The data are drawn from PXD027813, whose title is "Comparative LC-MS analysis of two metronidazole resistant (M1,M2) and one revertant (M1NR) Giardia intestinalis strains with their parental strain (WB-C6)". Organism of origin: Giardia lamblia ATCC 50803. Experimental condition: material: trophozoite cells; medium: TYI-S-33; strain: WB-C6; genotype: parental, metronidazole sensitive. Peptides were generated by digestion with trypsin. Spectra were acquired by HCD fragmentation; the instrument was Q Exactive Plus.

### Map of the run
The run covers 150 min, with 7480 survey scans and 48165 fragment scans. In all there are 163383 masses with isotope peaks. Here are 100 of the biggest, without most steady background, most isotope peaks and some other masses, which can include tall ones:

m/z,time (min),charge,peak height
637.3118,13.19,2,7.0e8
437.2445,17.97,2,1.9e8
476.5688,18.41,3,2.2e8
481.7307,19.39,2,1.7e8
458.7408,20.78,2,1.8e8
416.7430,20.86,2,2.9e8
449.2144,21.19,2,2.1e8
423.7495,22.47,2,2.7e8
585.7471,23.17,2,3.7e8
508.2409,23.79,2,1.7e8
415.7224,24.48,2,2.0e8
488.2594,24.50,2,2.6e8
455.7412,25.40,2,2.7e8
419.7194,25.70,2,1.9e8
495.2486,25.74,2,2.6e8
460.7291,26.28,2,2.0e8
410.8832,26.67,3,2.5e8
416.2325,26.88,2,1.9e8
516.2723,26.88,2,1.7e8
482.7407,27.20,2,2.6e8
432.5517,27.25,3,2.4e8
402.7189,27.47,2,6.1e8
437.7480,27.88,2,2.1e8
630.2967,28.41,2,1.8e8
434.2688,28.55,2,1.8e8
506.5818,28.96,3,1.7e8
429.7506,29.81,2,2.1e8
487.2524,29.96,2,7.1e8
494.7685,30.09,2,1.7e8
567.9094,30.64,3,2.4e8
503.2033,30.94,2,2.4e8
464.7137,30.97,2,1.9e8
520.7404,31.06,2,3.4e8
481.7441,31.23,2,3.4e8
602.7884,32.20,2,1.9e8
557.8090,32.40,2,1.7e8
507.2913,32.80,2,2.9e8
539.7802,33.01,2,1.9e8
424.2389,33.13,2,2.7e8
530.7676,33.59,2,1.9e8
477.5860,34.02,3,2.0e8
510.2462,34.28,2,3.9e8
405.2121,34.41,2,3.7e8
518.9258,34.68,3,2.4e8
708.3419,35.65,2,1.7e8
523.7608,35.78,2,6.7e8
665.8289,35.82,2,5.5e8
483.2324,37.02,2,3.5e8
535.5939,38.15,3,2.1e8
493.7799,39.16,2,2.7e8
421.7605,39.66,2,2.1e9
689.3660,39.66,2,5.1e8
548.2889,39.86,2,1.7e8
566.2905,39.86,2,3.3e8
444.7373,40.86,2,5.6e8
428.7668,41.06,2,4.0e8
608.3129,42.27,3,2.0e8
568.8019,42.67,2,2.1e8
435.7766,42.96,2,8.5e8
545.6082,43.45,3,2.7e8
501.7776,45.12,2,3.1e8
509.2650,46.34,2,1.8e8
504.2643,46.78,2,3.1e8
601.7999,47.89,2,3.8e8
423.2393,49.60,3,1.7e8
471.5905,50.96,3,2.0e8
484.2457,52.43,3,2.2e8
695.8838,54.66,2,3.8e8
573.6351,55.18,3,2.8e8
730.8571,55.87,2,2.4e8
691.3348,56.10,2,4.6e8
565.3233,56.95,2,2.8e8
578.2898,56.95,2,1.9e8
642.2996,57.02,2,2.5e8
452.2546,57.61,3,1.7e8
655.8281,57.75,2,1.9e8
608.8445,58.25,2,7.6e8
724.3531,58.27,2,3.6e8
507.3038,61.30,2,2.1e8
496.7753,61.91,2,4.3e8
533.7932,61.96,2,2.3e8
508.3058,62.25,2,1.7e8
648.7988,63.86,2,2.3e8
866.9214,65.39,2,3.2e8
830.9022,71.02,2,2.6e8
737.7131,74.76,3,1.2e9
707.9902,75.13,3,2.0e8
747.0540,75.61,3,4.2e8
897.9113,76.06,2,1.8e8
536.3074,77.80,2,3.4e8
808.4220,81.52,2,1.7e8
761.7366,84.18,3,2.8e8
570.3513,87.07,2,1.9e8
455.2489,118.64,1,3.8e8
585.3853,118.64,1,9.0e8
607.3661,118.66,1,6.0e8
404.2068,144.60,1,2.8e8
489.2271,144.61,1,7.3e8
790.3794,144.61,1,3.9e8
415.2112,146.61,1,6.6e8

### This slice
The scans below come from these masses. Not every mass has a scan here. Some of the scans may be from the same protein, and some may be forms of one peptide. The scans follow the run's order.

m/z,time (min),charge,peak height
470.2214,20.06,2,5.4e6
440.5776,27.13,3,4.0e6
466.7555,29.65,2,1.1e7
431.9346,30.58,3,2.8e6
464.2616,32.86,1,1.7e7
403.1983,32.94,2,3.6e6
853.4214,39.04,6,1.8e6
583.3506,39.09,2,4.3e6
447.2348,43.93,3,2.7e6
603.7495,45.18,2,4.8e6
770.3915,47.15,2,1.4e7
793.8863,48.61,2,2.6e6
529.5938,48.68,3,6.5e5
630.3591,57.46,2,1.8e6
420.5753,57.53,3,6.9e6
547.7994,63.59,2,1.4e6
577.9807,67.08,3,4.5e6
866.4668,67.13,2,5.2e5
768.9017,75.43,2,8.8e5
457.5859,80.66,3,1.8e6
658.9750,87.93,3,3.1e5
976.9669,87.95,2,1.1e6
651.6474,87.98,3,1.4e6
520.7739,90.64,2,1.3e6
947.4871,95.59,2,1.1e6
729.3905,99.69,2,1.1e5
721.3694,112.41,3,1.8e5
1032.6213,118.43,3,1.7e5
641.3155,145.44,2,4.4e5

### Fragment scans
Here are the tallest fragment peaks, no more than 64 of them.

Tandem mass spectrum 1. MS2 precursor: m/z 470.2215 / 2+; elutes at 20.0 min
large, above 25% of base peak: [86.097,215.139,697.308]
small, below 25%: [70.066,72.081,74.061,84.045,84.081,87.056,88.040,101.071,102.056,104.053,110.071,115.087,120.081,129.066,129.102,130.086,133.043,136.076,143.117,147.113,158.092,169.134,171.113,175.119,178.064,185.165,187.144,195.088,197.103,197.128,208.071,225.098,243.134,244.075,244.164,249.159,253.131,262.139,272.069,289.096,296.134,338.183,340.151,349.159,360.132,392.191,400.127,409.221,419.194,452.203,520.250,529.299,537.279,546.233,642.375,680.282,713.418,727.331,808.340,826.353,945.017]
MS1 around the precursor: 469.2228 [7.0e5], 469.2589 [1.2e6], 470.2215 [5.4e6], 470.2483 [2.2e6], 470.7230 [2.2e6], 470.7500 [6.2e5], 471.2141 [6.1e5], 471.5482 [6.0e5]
Peak assignments: 175.119 [y1 +R]; 338.183 [y2 +Y]; 409.221 [y3 +A]; 537.279 [y4 +Q]; 697.308 [y5 +C[Carbamidomethyl]]; 349.159 [y5^2]; 826.353 [y6 +E]; 243.134 [b2 +LE]; 158.092 [y1-NH3]; 392.191 [y3-NH3]; 520.250 [y4-NH3]; 680.282 [y5-NH3]; 808.340 [y6-H2O]; 215.139 [a2]; 289.096 [internal-C[Carbamidomethyl]Q]; 360.132 [internal-C[Carbamidomethyl]QA]; 84.045 [immonium E-H2O]; 86.097 [immonium L/I]; 101.071 [immonium Q]; 102.056 [immonium E]; 133.043 [immonium C(cam)]; 136.076 [immonium Y]
Sequences that fit:
1) LEC[Carbamidomethyl]QAYR (secure, 99%)
Source protein: Proteasome subunit alpha type (GL50803_0015099, A8BSF1)

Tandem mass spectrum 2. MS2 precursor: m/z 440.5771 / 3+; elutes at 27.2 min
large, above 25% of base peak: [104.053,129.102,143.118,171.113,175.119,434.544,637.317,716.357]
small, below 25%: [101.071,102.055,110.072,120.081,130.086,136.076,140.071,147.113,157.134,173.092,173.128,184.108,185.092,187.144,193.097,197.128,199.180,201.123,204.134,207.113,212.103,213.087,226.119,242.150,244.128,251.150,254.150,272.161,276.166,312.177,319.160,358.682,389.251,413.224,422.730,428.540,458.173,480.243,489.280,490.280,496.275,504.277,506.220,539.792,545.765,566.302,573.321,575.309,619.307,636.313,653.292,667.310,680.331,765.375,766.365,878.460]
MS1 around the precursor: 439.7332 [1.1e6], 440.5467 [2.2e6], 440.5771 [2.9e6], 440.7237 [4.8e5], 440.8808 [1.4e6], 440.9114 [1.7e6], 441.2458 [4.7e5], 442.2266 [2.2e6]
Peak assignments: 175.119 [y1 +R]; 312.177 [y2 +H]; 413.224 [y3 +T]; 637.317 [y5 +SH]; 319.160 [y5^2]; 765.375 [y6 +Q]; 878.460 [y7 +L]; 496.275 [y8^2 +I]; 539.792 [y9^2 +S]; 575.309 [y10^2 +A]; 171.113 [b2 +AV]; 242.150 [b3 +A]; 619.307 [y5-H2O]; 566.302 [y10-H2O^2]; 143.118 [a2]; 254.150 [internal-ASI-H2O]; 272.161 [internal-ASI]; 101.071 [immonium Q]; 110.072 [immonium H]
Sequences that fit:
1) AVASILQSHTHR (secure, 99%)
Source protein: Proteasome subunit alpha type (GL50803_0015099, A8BSF1)

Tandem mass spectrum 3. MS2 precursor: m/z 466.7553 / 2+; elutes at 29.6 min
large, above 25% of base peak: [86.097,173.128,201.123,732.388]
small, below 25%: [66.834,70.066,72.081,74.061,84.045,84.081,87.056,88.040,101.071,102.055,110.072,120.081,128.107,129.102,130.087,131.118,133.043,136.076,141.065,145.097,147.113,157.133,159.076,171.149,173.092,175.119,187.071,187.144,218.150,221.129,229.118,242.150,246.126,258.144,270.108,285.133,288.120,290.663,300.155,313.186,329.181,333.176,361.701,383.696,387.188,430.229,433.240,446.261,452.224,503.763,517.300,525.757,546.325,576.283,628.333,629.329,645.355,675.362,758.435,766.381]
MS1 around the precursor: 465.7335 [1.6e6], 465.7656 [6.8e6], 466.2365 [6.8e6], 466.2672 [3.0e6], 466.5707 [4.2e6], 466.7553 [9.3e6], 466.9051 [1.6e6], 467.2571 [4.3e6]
Peak assignments: 147.113 [y1 +K]; 218.150 [y2 +A]; 433.240 [y4 +SQ]; 546.325 [y5 +L]; 675.362 [y6 +E]; 732.388 [y7 +G]; 201.123 [b2 +SL]; 258.144 [b3 +G]; 387.188 [b4 +E]; 129.102 [y1-H2O]; 130.087 [y1-NH3]; 329.181 [y3-NH3]; 173.128 [a2]; 159.076 [internal-GE-CO]; 187.071 [internal-GE]; 300.155 [internal-LGE]; 84.045 [immonium E-H2O]; 84.081 [immonium K-NH3]; 86.097 [immonium L/I]; 101.071 [immonium Q]; 102.055 [immonium E]
Sequences that fit:
1) SLGELSQAK (secure, 99%)
Source protein: non-specific serine/threonine protein kinase (GL50803_005375, A8BJT1)

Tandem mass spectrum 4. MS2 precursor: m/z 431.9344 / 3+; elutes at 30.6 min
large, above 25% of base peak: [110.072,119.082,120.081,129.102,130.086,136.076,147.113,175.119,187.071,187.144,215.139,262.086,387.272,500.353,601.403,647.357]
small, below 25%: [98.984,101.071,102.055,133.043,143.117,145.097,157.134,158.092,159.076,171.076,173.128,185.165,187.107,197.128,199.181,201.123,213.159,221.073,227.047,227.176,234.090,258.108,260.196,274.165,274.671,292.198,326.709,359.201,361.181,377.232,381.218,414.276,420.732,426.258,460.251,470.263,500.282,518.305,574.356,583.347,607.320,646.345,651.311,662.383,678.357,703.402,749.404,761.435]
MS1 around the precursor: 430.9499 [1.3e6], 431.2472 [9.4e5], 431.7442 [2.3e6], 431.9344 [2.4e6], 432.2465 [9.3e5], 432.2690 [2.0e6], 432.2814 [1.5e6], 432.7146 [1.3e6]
Peak assignments: 147.113 [y1 +K]; 260.196 [y2 +L]; 574.356 [y5 +VNT]; 703.402 [y6 +E]; 420.732 [y7^2 +H]; 470.263 [y8^2 +V]; 583.347 [y10^2 +LL]; 129.102 [y1-H2O]; 130.086 [y1-NH3]; 426.258 [precursor-NH3^3]; 102.055 [immonium E]; 110.072 [immonium H]
Sequences that fit:
1) KLLVHEVNTLK (secure, 99%)
Source protein: non-specific serine/threonine protein kinase (GL50803_005375, A8BJT1)

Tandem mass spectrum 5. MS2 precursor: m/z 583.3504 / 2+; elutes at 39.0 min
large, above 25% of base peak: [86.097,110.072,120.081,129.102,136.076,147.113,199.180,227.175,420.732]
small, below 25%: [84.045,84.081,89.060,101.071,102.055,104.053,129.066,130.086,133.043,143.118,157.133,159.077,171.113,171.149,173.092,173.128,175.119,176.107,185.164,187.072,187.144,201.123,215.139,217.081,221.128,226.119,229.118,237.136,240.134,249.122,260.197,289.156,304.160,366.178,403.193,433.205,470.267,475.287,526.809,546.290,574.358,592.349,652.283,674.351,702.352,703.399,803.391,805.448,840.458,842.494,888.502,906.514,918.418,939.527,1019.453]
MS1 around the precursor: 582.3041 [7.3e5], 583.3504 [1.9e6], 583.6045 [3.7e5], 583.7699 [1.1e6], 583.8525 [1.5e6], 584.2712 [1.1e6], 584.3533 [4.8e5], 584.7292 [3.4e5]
Relative to scan 4, this peptide measures about 128.10 Da lighter. Shared peaks include scan 4's y1, y2, y5, y6, y7^2 and y8^2.
Peak assignments: 147.113 [y1 +K]; 260.197 [y2 +L]; 475.287 [y4 +NT]; 574.358 [y5 +V]; 703.399 [y6 +E]; 840.458 [y7 +H]; 420.732 [y7^2]; 939.527 [y8 +V]; 470.267 [y8^2]; 526.809 [y9^2 +L]; 227.175 [b2 +LL]; 592.349 [b5 +VHE]; 129.102 [y1-H2O]; 130.086 [y1-NH3]; 888.502 [b8-H2O]; 199.180 [a2]; 187.144 [internal-TL-CO]; 201.123 [internal-EV-CO]; 215.139 [internal-TL]; 229.118 [internal-EV]; 237.136 [internal-VH]; 366.178 [internal-VHE]; 84.045 [immonium E-H2O]; 84.081 [immonium K-NH3]; 86.097 [immonium L/I]; 102.055 [immonium E]; 110.072 [immonium H]
Sequences that fit:
1) LLVHEVNTLK (secure, 99%)
Source protein: non-specific serine/threonine protein kinase (GL50803_005375, A8BJT1)

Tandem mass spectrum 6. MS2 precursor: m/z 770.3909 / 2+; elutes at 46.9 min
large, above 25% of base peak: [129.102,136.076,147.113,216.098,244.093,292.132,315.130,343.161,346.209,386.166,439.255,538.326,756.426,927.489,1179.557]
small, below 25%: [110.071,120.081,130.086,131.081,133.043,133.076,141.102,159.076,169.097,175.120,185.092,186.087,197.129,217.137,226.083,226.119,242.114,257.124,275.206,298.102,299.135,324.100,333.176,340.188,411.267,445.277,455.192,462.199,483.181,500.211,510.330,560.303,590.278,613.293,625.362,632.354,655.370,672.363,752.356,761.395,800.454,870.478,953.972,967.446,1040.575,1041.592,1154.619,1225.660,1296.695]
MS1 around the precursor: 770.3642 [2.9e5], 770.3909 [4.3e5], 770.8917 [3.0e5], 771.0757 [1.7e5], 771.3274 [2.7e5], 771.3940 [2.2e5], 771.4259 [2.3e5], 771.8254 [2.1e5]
Peak assignments: 147.113 [y1 +K]; 346.209 [y3 +AQ]; 445.277 [y4 +V]; 560.303 [y5 +D]; 756.426 [y7 +PV]; 927.489 [y9 +GN]; 1040.575 [y10 +I]; 1154.619 [y11 +N]; 1225.660 [y12 +A]; 1296.695 [y13 +A]; 244.093 [b2 +NE]; 315.130 [b3 +A]; 386.166 [b4 +A]; 500.211 [b5 +N]; 613.293 [b6 +I]; 129.102 [y1-H2O]; 130.086 [y1-NH3]; 226.083 [b2-H2O]; 298.102 [b3-NH3]; 483.181 [b5-NH3]; 216.098 [a2]; 186.087 [internal-AN]; 197.129 [internal-PV]; 257.124 [internal-AAN]
Sequences that fit:
1) NEAANIGNPVDVAQK (secure, 99%)
Source protein: non-specific serine/threonine protein kinase (GL50803_005375, A8BJT1)

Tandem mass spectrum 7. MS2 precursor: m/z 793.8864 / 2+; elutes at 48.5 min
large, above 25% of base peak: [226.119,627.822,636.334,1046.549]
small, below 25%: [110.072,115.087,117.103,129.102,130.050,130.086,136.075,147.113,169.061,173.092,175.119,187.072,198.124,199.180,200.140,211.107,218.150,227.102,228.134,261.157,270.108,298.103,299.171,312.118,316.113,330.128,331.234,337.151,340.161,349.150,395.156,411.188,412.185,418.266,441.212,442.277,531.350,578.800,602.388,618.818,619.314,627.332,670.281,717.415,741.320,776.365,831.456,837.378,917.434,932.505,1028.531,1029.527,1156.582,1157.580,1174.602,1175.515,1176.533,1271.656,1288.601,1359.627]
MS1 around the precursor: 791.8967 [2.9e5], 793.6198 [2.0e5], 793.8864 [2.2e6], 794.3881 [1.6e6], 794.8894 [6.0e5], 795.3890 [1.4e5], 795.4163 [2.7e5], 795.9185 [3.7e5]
Peak assignments: 147.113 [y1 +K]; 218.150 [y2 +A]; 331.234 [y3 +L]; 418.266 [y4 +S]; 531.350 [y5 +L]; 602.388 [y6 +A]; 717.415 [y7 +D]; 831.456 [y8 +N]; 932.505 [y9 +T]; 1046.549 [y10 +N]; 1174.602 [y11 +Q]; 1271.656 [y12 +P]; 636.334 [y12^2]; 187.072 [b2 +EG]; 316.113 [b3 +E]; 129.102 [y1-H2O]; 130.086 [y1-NH3]; 200.140 [y2-H2O]; 1028.531 [y10-H2O]; 1029.527 [y10-NH3]; 1157.580 [y11-NH3]; 578.800 [y11-H2O^2]; 627.332 [y12-H2O^2]; 627.822 [y12-NH3^2]; 169.061 [b2-H2O]; 298.103 [b3-H2O]; 395.156 [b4-H2O]; 198.124 [internal-PQ-CO]; 226.119 [internal-PQ]; 227.102 [internal-EP]; 340.161 [internal-PQN]; 412.185 [internal-GEPQ]; 441.212 [internal-PQNT]; 670.281 [internal-PQNTND]
Sequences that fit:
1) EGEPQNTNDALSLAK (secure, 99%)
Source protein: Proteasome subunit alpha type (GL50803_0015099, A8BSF1)

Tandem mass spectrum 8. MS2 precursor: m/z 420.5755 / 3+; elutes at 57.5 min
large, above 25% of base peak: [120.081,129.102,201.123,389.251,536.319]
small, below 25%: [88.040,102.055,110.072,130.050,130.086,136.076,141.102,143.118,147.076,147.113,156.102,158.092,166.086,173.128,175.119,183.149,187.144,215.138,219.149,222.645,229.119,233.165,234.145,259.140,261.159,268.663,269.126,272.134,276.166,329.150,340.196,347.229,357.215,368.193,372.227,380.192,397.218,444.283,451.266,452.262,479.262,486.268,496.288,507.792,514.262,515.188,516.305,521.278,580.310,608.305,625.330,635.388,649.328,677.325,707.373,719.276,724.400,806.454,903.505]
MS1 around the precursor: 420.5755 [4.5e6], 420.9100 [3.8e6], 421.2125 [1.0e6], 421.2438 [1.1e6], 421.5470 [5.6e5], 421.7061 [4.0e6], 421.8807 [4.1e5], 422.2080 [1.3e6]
Peak assignments: 175.119 [y1 +R]; 276.166 [y2 +T]; 389.251 [y3 +L]; 536.319 [y4 +F]; 268.663 [y4^2]; 635.388 [y5 +V]; 806.454 [y7 +GN]; 903.505 [y8 +P]; 516.305 [y9^2 +K]; 229.119 [b2 +DI]; 357.215 [b3 +K]; 625.330 [b6 +PGN]; 724.400 [b7 +V]; 158.092 [y1-NH3]; 259.140 [y2-NH3]; 372.227 [y3-NH3]; 507.792 [y9-NH3^2]; 608.305 [b6-NH3]; 707.373 [b7-NH3]; 88.040 [a1]; 201.123 [a2]; 187.144 [internal-LT-CO]; 215.138 [internal-LT]; 233.165 [internal-FL-CO]; 261.159 [internal-FL]; 269.126 [internal-PGN]; 368.193 [internal-PGNV]; 397.218 [internal-KPGN]; 120.081 [immonium F]
Sequences that fit:
1) DIKPGNVFLTR (secure, 99%)
Source protein: non-specific serine/threonine protein kinase (GL50803_005375, A8BJT1)

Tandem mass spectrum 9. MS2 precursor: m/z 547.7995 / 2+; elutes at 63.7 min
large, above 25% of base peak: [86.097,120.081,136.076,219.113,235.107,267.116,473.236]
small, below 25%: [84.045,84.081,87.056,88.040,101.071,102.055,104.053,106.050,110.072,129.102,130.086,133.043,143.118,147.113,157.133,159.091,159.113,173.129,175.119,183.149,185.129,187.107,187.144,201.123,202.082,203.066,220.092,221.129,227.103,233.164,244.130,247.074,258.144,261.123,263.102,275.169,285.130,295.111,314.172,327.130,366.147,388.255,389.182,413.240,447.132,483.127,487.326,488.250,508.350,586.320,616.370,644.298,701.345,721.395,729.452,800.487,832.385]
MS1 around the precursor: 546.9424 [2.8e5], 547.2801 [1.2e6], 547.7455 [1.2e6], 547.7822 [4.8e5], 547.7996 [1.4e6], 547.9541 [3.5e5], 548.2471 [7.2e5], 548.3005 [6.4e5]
Peak assignments: 147.113 [y1 +K]; 275.169 [y2 +Q]; 388.255 [y3 +L]; 487.326 [y4 +V]; 616.370 [y5 +E]; 729.452 [y6 +I]; 800.487 [y7 +A]; 295.111 [b2 +YM]; 366.147 [b3 +A]; 129.102 [y1-H2O]; 130.086 [y1-NH3]; 258.144 [y2-NH3]; 267.116 [a2]; 314.172 [internal-AIE]; 413.240 [internal-AIEV]; 84.045 [immonium E-H2O]; 84.081 [immonium K-NH3]; 86.097 [immonium L/I]; 101.071 [immonium Q]; 102.055 [immonium E]; 104.053 [immonium M]; 136.076 [immonium Y]
Sequences that fit:
1) YMAIEVLQK (probable, 95%)
Source protein: non-specific serine/threonine protein kinase (GL50803_005375, A8BJT1)

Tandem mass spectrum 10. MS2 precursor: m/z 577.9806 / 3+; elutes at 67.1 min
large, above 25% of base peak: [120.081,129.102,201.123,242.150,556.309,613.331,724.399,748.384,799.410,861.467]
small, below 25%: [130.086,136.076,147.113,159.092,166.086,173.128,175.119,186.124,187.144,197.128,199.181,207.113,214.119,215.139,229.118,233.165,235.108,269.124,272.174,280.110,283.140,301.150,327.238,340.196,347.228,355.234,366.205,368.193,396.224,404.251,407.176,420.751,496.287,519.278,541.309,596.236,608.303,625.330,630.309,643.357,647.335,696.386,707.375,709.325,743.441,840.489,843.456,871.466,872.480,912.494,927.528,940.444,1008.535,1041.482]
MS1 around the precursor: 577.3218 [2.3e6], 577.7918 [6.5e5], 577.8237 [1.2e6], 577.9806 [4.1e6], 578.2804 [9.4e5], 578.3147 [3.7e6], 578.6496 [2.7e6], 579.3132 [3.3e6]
Peak assignments: 147.113 [y1 +K]; 347.228 [y3 +SI]; 404.251 [y4 +G]; 519.278 [y5 +D]; 647.335 [y6 +Q]; 748.384 [y7 +T]; 861.467 [y8 +L]; 1008.535 [y9 +F]; 229.118 [b2 +DI]; 625.330 [b6]; 724.399 [b7 +V]; 871.466 [b8 +F]; 129.102 [y1-H2O]; 130.086 [y1-NH3]; 630.309 [y6-NH3]; 843.456 [y8-H2O]; 608.303 [b6-NH3]; 707.375 [b7-NH3]; 201.123 [a2]; 186.124 [internal-NV-CO]; 187.144 [internal-LT-CO]; 197.128 [internal-LT-H2O]; 214.119 [internal-NV]; 215.139 [internal-LT]; 269.124 [internal-PGN]; 368.193 [internal-PGNV]; 120.081 [immonium F]
Sequences that fit:
1) DIKPGNVFLTQDGSIK (secure, 99%)
Source protein: a variant or close relative of non-specific serine/threonine protein kinase (GL50803_005375, A8BJT1)

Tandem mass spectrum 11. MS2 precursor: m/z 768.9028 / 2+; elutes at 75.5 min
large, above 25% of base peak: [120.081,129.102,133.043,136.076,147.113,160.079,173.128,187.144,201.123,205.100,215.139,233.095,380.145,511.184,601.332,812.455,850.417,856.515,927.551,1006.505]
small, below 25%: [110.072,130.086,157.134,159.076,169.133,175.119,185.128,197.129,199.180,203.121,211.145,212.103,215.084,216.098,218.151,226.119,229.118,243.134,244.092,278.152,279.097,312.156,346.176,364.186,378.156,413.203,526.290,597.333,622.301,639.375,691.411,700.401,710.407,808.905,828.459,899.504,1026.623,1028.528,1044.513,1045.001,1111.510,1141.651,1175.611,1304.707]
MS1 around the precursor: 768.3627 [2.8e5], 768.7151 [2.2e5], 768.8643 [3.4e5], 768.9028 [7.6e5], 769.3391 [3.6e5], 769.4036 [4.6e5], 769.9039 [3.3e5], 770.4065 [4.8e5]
Peak assignments: 147.113 [y1 +K]; 218.151 [y2 +A]; 856.515 [y8]; 927.551 [y9 +A]; 1026.623 [y10 +V]; 1141.651 [y11 +D]; 1304.707 [y12 +Y]; 233.095 [b2 +MT]; 511.184 [b4 +YD]; 129.102 [y1-H2O]; 130.086 [y1-NH3]; 201.123 [y2-NH3]; 215.084 [b2-H2O]; 205.100 [a2]; 380.145 [internal-TYD]; 413.203 [internal-PSVE]; 526.290 [internal-PSVEI]; 639.375 [internal-PSVEII]; 136.076 [immonium Y]
Sequences that fit:
1) MTYDVAPSVEIIAK (secure, 99%)
Source protein: Proteasome subunit alpha type (GL50803_0015099, A8BSF1)

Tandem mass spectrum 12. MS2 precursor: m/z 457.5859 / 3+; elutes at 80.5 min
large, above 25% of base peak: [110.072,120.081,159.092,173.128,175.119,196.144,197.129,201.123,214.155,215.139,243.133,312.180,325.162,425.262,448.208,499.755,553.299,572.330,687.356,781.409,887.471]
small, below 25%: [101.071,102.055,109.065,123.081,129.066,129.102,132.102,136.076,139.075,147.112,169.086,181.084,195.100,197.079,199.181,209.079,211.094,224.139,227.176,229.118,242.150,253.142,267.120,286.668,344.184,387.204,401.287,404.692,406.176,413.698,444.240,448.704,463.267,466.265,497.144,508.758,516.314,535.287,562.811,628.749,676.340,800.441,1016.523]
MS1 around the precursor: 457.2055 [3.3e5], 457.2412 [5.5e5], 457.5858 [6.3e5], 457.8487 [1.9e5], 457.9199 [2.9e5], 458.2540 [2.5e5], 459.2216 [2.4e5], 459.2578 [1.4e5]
Peak assignments: 175.119 [y1 +R]; 312.180 [y2 +H]; 425.262 [y3 +L]; 572.330 [y4 +F]; 286.668 [y4^2]; 687.356 [y5 +D]; 344.184 [y5^2]; 800.441 [y6 +L]; 887.471 [y7 +S]; 444.240 [y7^2]; 1016.523 [y8 +E]; 508.758 [y8^2]; 242.150 [b2 +QI]; 499.755 [y8-H2O^2]; 224.139 [b2-H2O]; 466.265 [b4-H2O]; 553.299 [b5-H2O]; 781.409 [b7-H2O]; 101.071 [a1]; 214.155 [a2]; 173.128 [internal-SL-CO]; 199.181 [internal-IL-CO]; 201.123 [internal-SL]; 215.139 [internal-LE-CO]; 227.176 [internal-IL]; 229.118 [internal-LD]; 243.133 [internal-LE]; 102.055 [immonium E]; 110.072 [immonium H]; 120.081 [immonium F]
Sequences that fit:
1) QILESLDFLHR (secure, 99%)
Source protein: Kinase, CMGC DYRK (GL50803_00137695, A8BTU8)

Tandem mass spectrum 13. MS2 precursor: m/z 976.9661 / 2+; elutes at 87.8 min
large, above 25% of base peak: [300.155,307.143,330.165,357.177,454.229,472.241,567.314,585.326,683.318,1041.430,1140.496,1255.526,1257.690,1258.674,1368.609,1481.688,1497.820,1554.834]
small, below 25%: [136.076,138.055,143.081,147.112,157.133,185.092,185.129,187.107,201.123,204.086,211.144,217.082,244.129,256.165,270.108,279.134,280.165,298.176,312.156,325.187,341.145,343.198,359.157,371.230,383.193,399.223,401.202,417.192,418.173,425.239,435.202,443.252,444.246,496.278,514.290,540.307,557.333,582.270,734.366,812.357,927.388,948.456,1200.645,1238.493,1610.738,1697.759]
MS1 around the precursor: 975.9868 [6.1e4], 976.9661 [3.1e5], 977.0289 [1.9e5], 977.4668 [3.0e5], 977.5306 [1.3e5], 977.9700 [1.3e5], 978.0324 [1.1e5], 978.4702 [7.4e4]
Peak assignments: 147.112 [y1 +K]; 307.143 [y2 +C[Carbamidomethyl]]; 435.202 [y3 +Q]; 582.270 [y4 +F]; 683.318 [y5 +T]; 812.357 [y6 +E]; 927.388 [y7 +D]; 1041.430 [y8 +N]; 1140.496 [y9 +V]; 1255.526 [y10 +D]; 1368.609 [y11 +I]; 1481.688 [y12 +L]; 1610.738 [y13 +E]; 1697.759 [y14 +S]; 143.081 [b2 +AA]; 256.165 [b3 +L]; 343.198 [b4 +S]; 472.241 [b5 +E]; 585.326 [b6 +L]; 417.192 [y3-H2O]; 418.173 [y3-NH3]; 1238.493 [y10-NH3]; 325.187 [b4-H2O]; 454.229 [b5-H2O]; 567.314 [b6-H2O]; 444.246 [a5]; 557.333 [a6]; 157.133 [internal-AL-CO]; 185.129 [internal-AL]; 201.123 [internal-LS]; 217.082 [internal-SE]; 312.156 [internal-LSE-H2O]; 330.165 [internal-LSE]; 401.202 [internal-ALSE]; 443.252 [internal-LSEL]
Sequences that fit:
1) AALSELIDVNDETFQC[Carbamidomethyl]K (secure, 99%)
Source protein: Proteasome subunit alpha type (GL50803_0015099, A8BSF1)

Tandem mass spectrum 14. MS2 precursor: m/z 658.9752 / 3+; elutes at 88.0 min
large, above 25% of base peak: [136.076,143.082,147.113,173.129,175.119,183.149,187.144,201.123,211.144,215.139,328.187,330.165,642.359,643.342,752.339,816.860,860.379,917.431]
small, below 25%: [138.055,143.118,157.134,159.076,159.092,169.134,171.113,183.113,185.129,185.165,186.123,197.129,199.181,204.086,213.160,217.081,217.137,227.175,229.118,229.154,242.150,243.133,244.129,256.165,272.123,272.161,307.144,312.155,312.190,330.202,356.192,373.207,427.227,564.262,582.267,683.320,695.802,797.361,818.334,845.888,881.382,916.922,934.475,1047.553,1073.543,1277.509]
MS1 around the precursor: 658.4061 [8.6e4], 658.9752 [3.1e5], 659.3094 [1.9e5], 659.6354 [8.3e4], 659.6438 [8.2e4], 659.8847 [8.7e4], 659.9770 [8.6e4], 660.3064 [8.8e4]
Relative to scan 13, this peptide measures about 21.99 Da heavier. Shared peaks include that scan's b2, b3, y1, y2, y4 and y5. Moved by the same mass: scan 13's y10 to 1277.509.
Peak assignments: 147.113 [y1 +K]; 307.144 [y2 +C[Carbamidomethyl]]; 582.267 [y4 +FQ]; 683.320 [y5 +T]; 1277.509 [y10]; 695.802 [y11^2 +I]; 752.339 [y12^2 +L]; 816.860 [y13^2 +E]; 860.379 [y14^2 +S]; 916.922 [y15^2 +L]; 143.082 [b2 +AA]; 256.165 [b3 +L]; 564.262 [y4-H2O]; 917.431 [y15^2 13C]
Sequences that fit:
1) AALSELIDVNDETFQC[Carbamidomethyl]K with a sodium ion in place of a proton (+21.982 Da); the site is not settled (probable, 90%)
Source protein: Proteasome subunit alpha type (GL50803_0015099, A8BSF1)

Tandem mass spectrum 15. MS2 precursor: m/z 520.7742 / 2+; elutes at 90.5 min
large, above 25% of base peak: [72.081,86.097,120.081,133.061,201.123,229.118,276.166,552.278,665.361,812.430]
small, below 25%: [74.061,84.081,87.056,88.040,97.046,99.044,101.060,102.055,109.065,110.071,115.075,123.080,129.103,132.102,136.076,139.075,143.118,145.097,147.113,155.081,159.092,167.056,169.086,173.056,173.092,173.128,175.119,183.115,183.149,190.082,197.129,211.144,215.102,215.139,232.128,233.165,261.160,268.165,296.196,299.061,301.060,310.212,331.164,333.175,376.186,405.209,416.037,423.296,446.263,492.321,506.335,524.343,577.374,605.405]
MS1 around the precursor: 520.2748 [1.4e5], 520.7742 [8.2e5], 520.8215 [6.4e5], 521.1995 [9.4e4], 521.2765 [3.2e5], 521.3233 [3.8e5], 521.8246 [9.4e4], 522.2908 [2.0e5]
Peak assignments: 175.119 [y1 +R]; 276.166 [y2 +T]; 405.209 [y3 +E]; 552.278 [y4 +F]; 665.361 [y5 +L]; 812.430 [y6 +F]; 229.118 [b2 +DL]; 376.186 [b3 +F]; 88.040 [a1]; 201.123 [a2]; 233.165 [internal-LF-CO]; 261.160 [internal-LF]; 74.061 [immonium T]; 86.097 [immonium L/I]; 102.055 [immonium E]; 120.081 [immonium F]
Sequences that fit:
1) DLFLFETR (secure, 99%)
Source protein: Kinase, CMGC DYRK (GL50803_00137695, A8BTU8)

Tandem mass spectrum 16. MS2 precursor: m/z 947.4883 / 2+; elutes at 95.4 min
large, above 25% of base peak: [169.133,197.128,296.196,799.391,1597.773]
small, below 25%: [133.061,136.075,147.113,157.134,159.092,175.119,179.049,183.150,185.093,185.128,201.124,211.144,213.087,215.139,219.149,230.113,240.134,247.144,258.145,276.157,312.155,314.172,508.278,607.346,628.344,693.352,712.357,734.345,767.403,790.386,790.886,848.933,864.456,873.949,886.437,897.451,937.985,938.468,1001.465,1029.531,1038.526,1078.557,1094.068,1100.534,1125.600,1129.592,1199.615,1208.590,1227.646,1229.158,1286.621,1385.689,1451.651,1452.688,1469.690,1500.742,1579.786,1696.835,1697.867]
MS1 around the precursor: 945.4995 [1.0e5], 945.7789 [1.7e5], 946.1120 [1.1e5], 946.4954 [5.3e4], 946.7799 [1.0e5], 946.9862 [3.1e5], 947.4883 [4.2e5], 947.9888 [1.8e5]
Peak assignments: -
Sequences that fit: none found

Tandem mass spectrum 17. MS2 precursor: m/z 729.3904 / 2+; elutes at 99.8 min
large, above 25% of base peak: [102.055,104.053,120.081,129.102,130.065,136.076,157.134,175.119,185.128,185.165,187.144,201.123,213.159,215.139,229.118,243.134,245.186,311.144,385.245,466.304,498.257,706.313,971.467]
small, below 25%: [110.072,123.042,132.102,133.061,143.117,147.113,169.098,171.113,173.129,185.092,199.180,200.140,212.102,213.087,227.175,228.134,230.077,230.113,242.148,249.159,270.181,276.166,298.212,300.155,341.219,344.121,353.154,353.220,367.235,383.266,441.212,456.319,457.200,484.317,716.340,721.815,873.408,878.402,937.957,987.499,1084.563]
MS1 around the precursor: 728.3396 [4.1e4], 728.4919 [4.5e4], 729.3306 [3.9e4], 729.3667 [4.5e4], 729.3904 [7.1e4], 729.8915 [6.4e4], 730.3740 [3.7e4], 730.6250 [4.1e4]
Peak assignments: 132.102 [y1 +L]; 245.186 [y2 +L]; 213.159 [b2 +LV]; 716.340 [b7]; 971.467 [b10 +PSA]; 1084.563 [b11 +L]; 227.175 [y2-H2O]; 353.220 [b4-H2O]; 185.165 [a2]; 102.055 [immonium E]
Sequences that fit:
1) LVASESEPSALELL (probable, 85%)
Source protein: Kinase, CMGC DYRK (GL50803_00137695, A8BTU8)

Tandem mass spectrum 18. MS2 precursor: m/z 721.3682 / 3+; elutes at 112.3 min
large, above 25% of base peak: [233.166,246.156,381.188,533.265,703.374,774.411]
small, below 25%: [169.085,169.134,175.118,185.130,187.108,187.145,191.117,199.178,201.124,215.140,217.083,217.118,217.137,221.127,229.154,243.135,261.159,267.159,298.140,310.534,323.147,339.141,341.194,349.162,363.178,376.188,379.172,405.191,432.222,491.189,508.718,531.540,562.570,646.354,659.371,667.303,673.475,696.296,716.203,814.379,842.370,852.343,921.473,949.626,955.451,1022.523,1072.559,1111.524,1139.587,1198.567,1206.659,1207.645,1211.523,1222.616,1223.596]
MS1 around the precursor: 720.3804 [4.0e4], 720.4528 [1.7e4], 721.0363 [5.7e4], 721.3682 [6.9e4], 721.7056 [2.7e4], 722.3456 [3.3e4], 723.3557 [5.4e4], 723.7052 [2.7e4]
Peak assignments: 175.118 [y1 +R]; 246.156 [y2 +A]; 432.222 [y4 +AD]; 533.265 [y5 +T]; 646.354 [y6 +L]; 703.374 [y7 +G]; 774.411 [y8 +A]; 921.473 [y9 +F]; 1022.523 [y10 +T]; 1206.659 [y12 +IA]; 261.159 [b2 +IF]; 376.188 [b3 +D]; 842.370 [b7]; 955.451 [b8 +I]; 1139.587 [b10 +IA]; 1222.616 [b11-H2O]; 233.166 [a2]; 814.379 [a7]; 185.130 [internal-IA]; 187.145 [internal-LT-CO]; 215.140 [internal-LT]
Sequences that fit:
1) IFDVDDHIIATFAGLTADAR as its M+1 isotope (secure, 99%)
Source protein: Proteasome subunit alpha type (GL50803_0015099, A8BSF1)

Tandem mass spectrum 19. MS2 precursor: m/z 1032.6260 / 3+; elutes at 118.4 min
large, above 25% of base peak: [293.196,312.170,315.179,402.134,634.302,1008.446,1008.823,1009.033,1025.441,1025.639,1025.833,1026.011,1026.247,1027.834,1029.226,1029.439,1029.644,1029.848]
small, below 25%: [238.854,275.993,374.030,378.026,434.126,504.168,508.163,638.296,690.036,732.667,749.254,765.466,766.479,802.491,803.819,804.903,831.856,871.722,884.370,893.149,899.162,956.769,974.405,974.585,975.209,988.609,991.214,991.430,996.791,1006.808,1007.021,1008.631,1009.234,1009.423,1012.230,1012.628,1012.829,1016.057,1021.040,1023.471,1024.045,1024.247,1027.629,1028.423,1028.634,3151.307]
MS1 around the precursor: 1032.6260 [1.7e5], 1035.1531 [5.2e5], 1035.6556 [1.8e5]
Peak assignments: -
Sequences that fit: no confident match

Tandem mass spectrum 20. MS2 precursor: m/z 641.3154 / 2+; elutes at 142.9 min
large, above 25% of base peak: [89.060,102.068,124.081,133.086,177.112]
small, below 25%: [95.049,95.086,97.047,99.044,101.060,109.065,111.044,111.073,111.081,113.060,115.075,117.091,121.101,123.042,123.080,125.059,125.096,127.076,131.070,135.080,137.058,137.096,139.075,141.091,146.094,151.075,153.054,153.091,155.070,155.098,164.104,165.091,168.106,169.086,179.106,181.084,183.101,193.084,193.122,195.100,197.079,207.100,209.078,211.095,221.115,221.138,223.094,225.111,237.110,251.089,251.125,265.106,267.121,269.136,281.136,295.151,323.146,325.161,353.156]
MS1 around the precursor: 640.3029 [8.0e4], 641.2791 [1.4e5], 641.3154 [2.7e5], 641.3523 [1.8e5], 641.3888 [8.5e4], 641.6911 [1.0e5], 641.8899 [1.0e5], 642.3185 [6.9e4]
Peak assignments: -
Sequences that fit: not identified

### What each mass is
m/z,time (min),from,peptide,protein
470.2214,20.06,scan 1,LEC[Carbamidomethyl]QAYR,Proteasome subunit alpha type (A8BSF1)
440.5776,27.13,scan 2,AVASILQSHTHR,Proteasome subunit alpha type (A8BSF1)
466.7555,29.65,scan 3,SLGELSQAK,non-specific serine/threonine protein kinase (A8BJT1)
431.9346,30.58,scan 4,KLLVHEVNTLK,non-specific serine/threonine protein kinase (A8BJT1)
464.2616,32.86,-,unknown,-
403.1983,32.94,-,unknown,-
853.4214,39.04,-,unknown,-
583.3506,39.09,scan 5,LLVHEVNTLK,non-specific serine/threonine protein kinase (A8BJT1)
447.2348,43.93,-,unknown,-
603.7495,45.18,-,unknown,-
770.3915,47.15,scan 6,NEAANIGNPVDVAQK,non-specific serine/threonine protein kinase (A8BJT1)
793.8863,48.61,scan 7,EGEPQNTNDALSLAK,Proteasome subunit alpha type (A8BSF1)
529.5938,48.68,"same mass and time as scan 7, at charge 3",EGEPQNTNDALSLAK,Proteasome subunit alpha type (A8BSF1)
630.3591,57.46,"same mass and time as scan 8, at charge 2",DIKPGNVFLTR,non-specific serine/threonine protein kinase (A8BJT1)
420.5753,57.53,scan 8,DIKPGNVFLTR,non-specific serine/threonine protein kinase (A8BJT1)
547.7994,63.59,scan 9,YMAIEVLQK,non-specific serine/threonine protein kinase (A8BJT1)
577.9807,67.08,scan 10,DIKPGNVFLTQDGSIK,a variant or close relative of non-specific serine/threonine protein kinase (A8BJT1)
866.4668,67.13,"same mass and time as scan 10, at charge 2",DIKPGNVFLTQDGSIK,a variant or close relative of non-specific serine/threonine protein kinase (A8BJT1)
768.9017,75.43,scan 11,MTYDVAPSVEIIAK,Proteasome subunit alpha type (A8BSF1)
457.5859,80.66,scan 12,QILESLDFLHR,"Kinase, CMGC DYRK (A8BTU8)"
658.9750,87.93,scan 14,"AALSELIDVNDETFQC[Carbamidomethyl]K and a sodium ion in place of a proton (+21.982 Da), position not fixed by the fragments",Proteasome subunit alpha type (A8BSF1)
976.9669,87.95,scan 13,AALSELIDVNDETFQC[Carbamidomethyl]K,Proteasome subunit alpha type (A8BSF1)
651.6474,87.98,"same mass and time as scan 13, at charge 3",AALSELIDVNDETFQC[Carbamidomethyl]K,Proteasome subunit alpha type (A8BSF1)
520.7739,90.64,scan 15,DLFLFETR,"Kinase, CMGC DYRK (A8BTU8)"
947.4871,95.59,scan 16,unknown,-
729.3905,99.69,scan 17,LVASESEPSALELL,"Kinase, CMGC DYRK (A8BTU8)"
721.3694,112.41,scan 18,IFDVDDHIIATFAGLTADAR as its M+1 isotope,Proteasome subunit alpha type (A8BSF1)
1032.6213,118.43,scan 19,unknown,-
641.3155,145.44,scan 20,unknown,-

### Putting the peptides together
- Scans 1, 2, 7, 11, 13, 14 and 18: 6 peptides of Proteasome subunit alpha type (GL50803_0015099, A8BSF1). These scans cover residues 64-83, 91-123 and 179-210 of its 214 residues.
- Scans 3, 4, 5, 6, 8, 9 and 10: 7 peptides of non-specific serine/threonine protein kinase (GL50803_005375, A8BJT1) or of its close relatives.
- Scans 12, 15 and 17: 3 peptides of Kinase, CMGC DYRK (GL50803_00137695, A8BTU8). These scans cover residues 41-54, 634-644 and 772-779 of its 860 residues.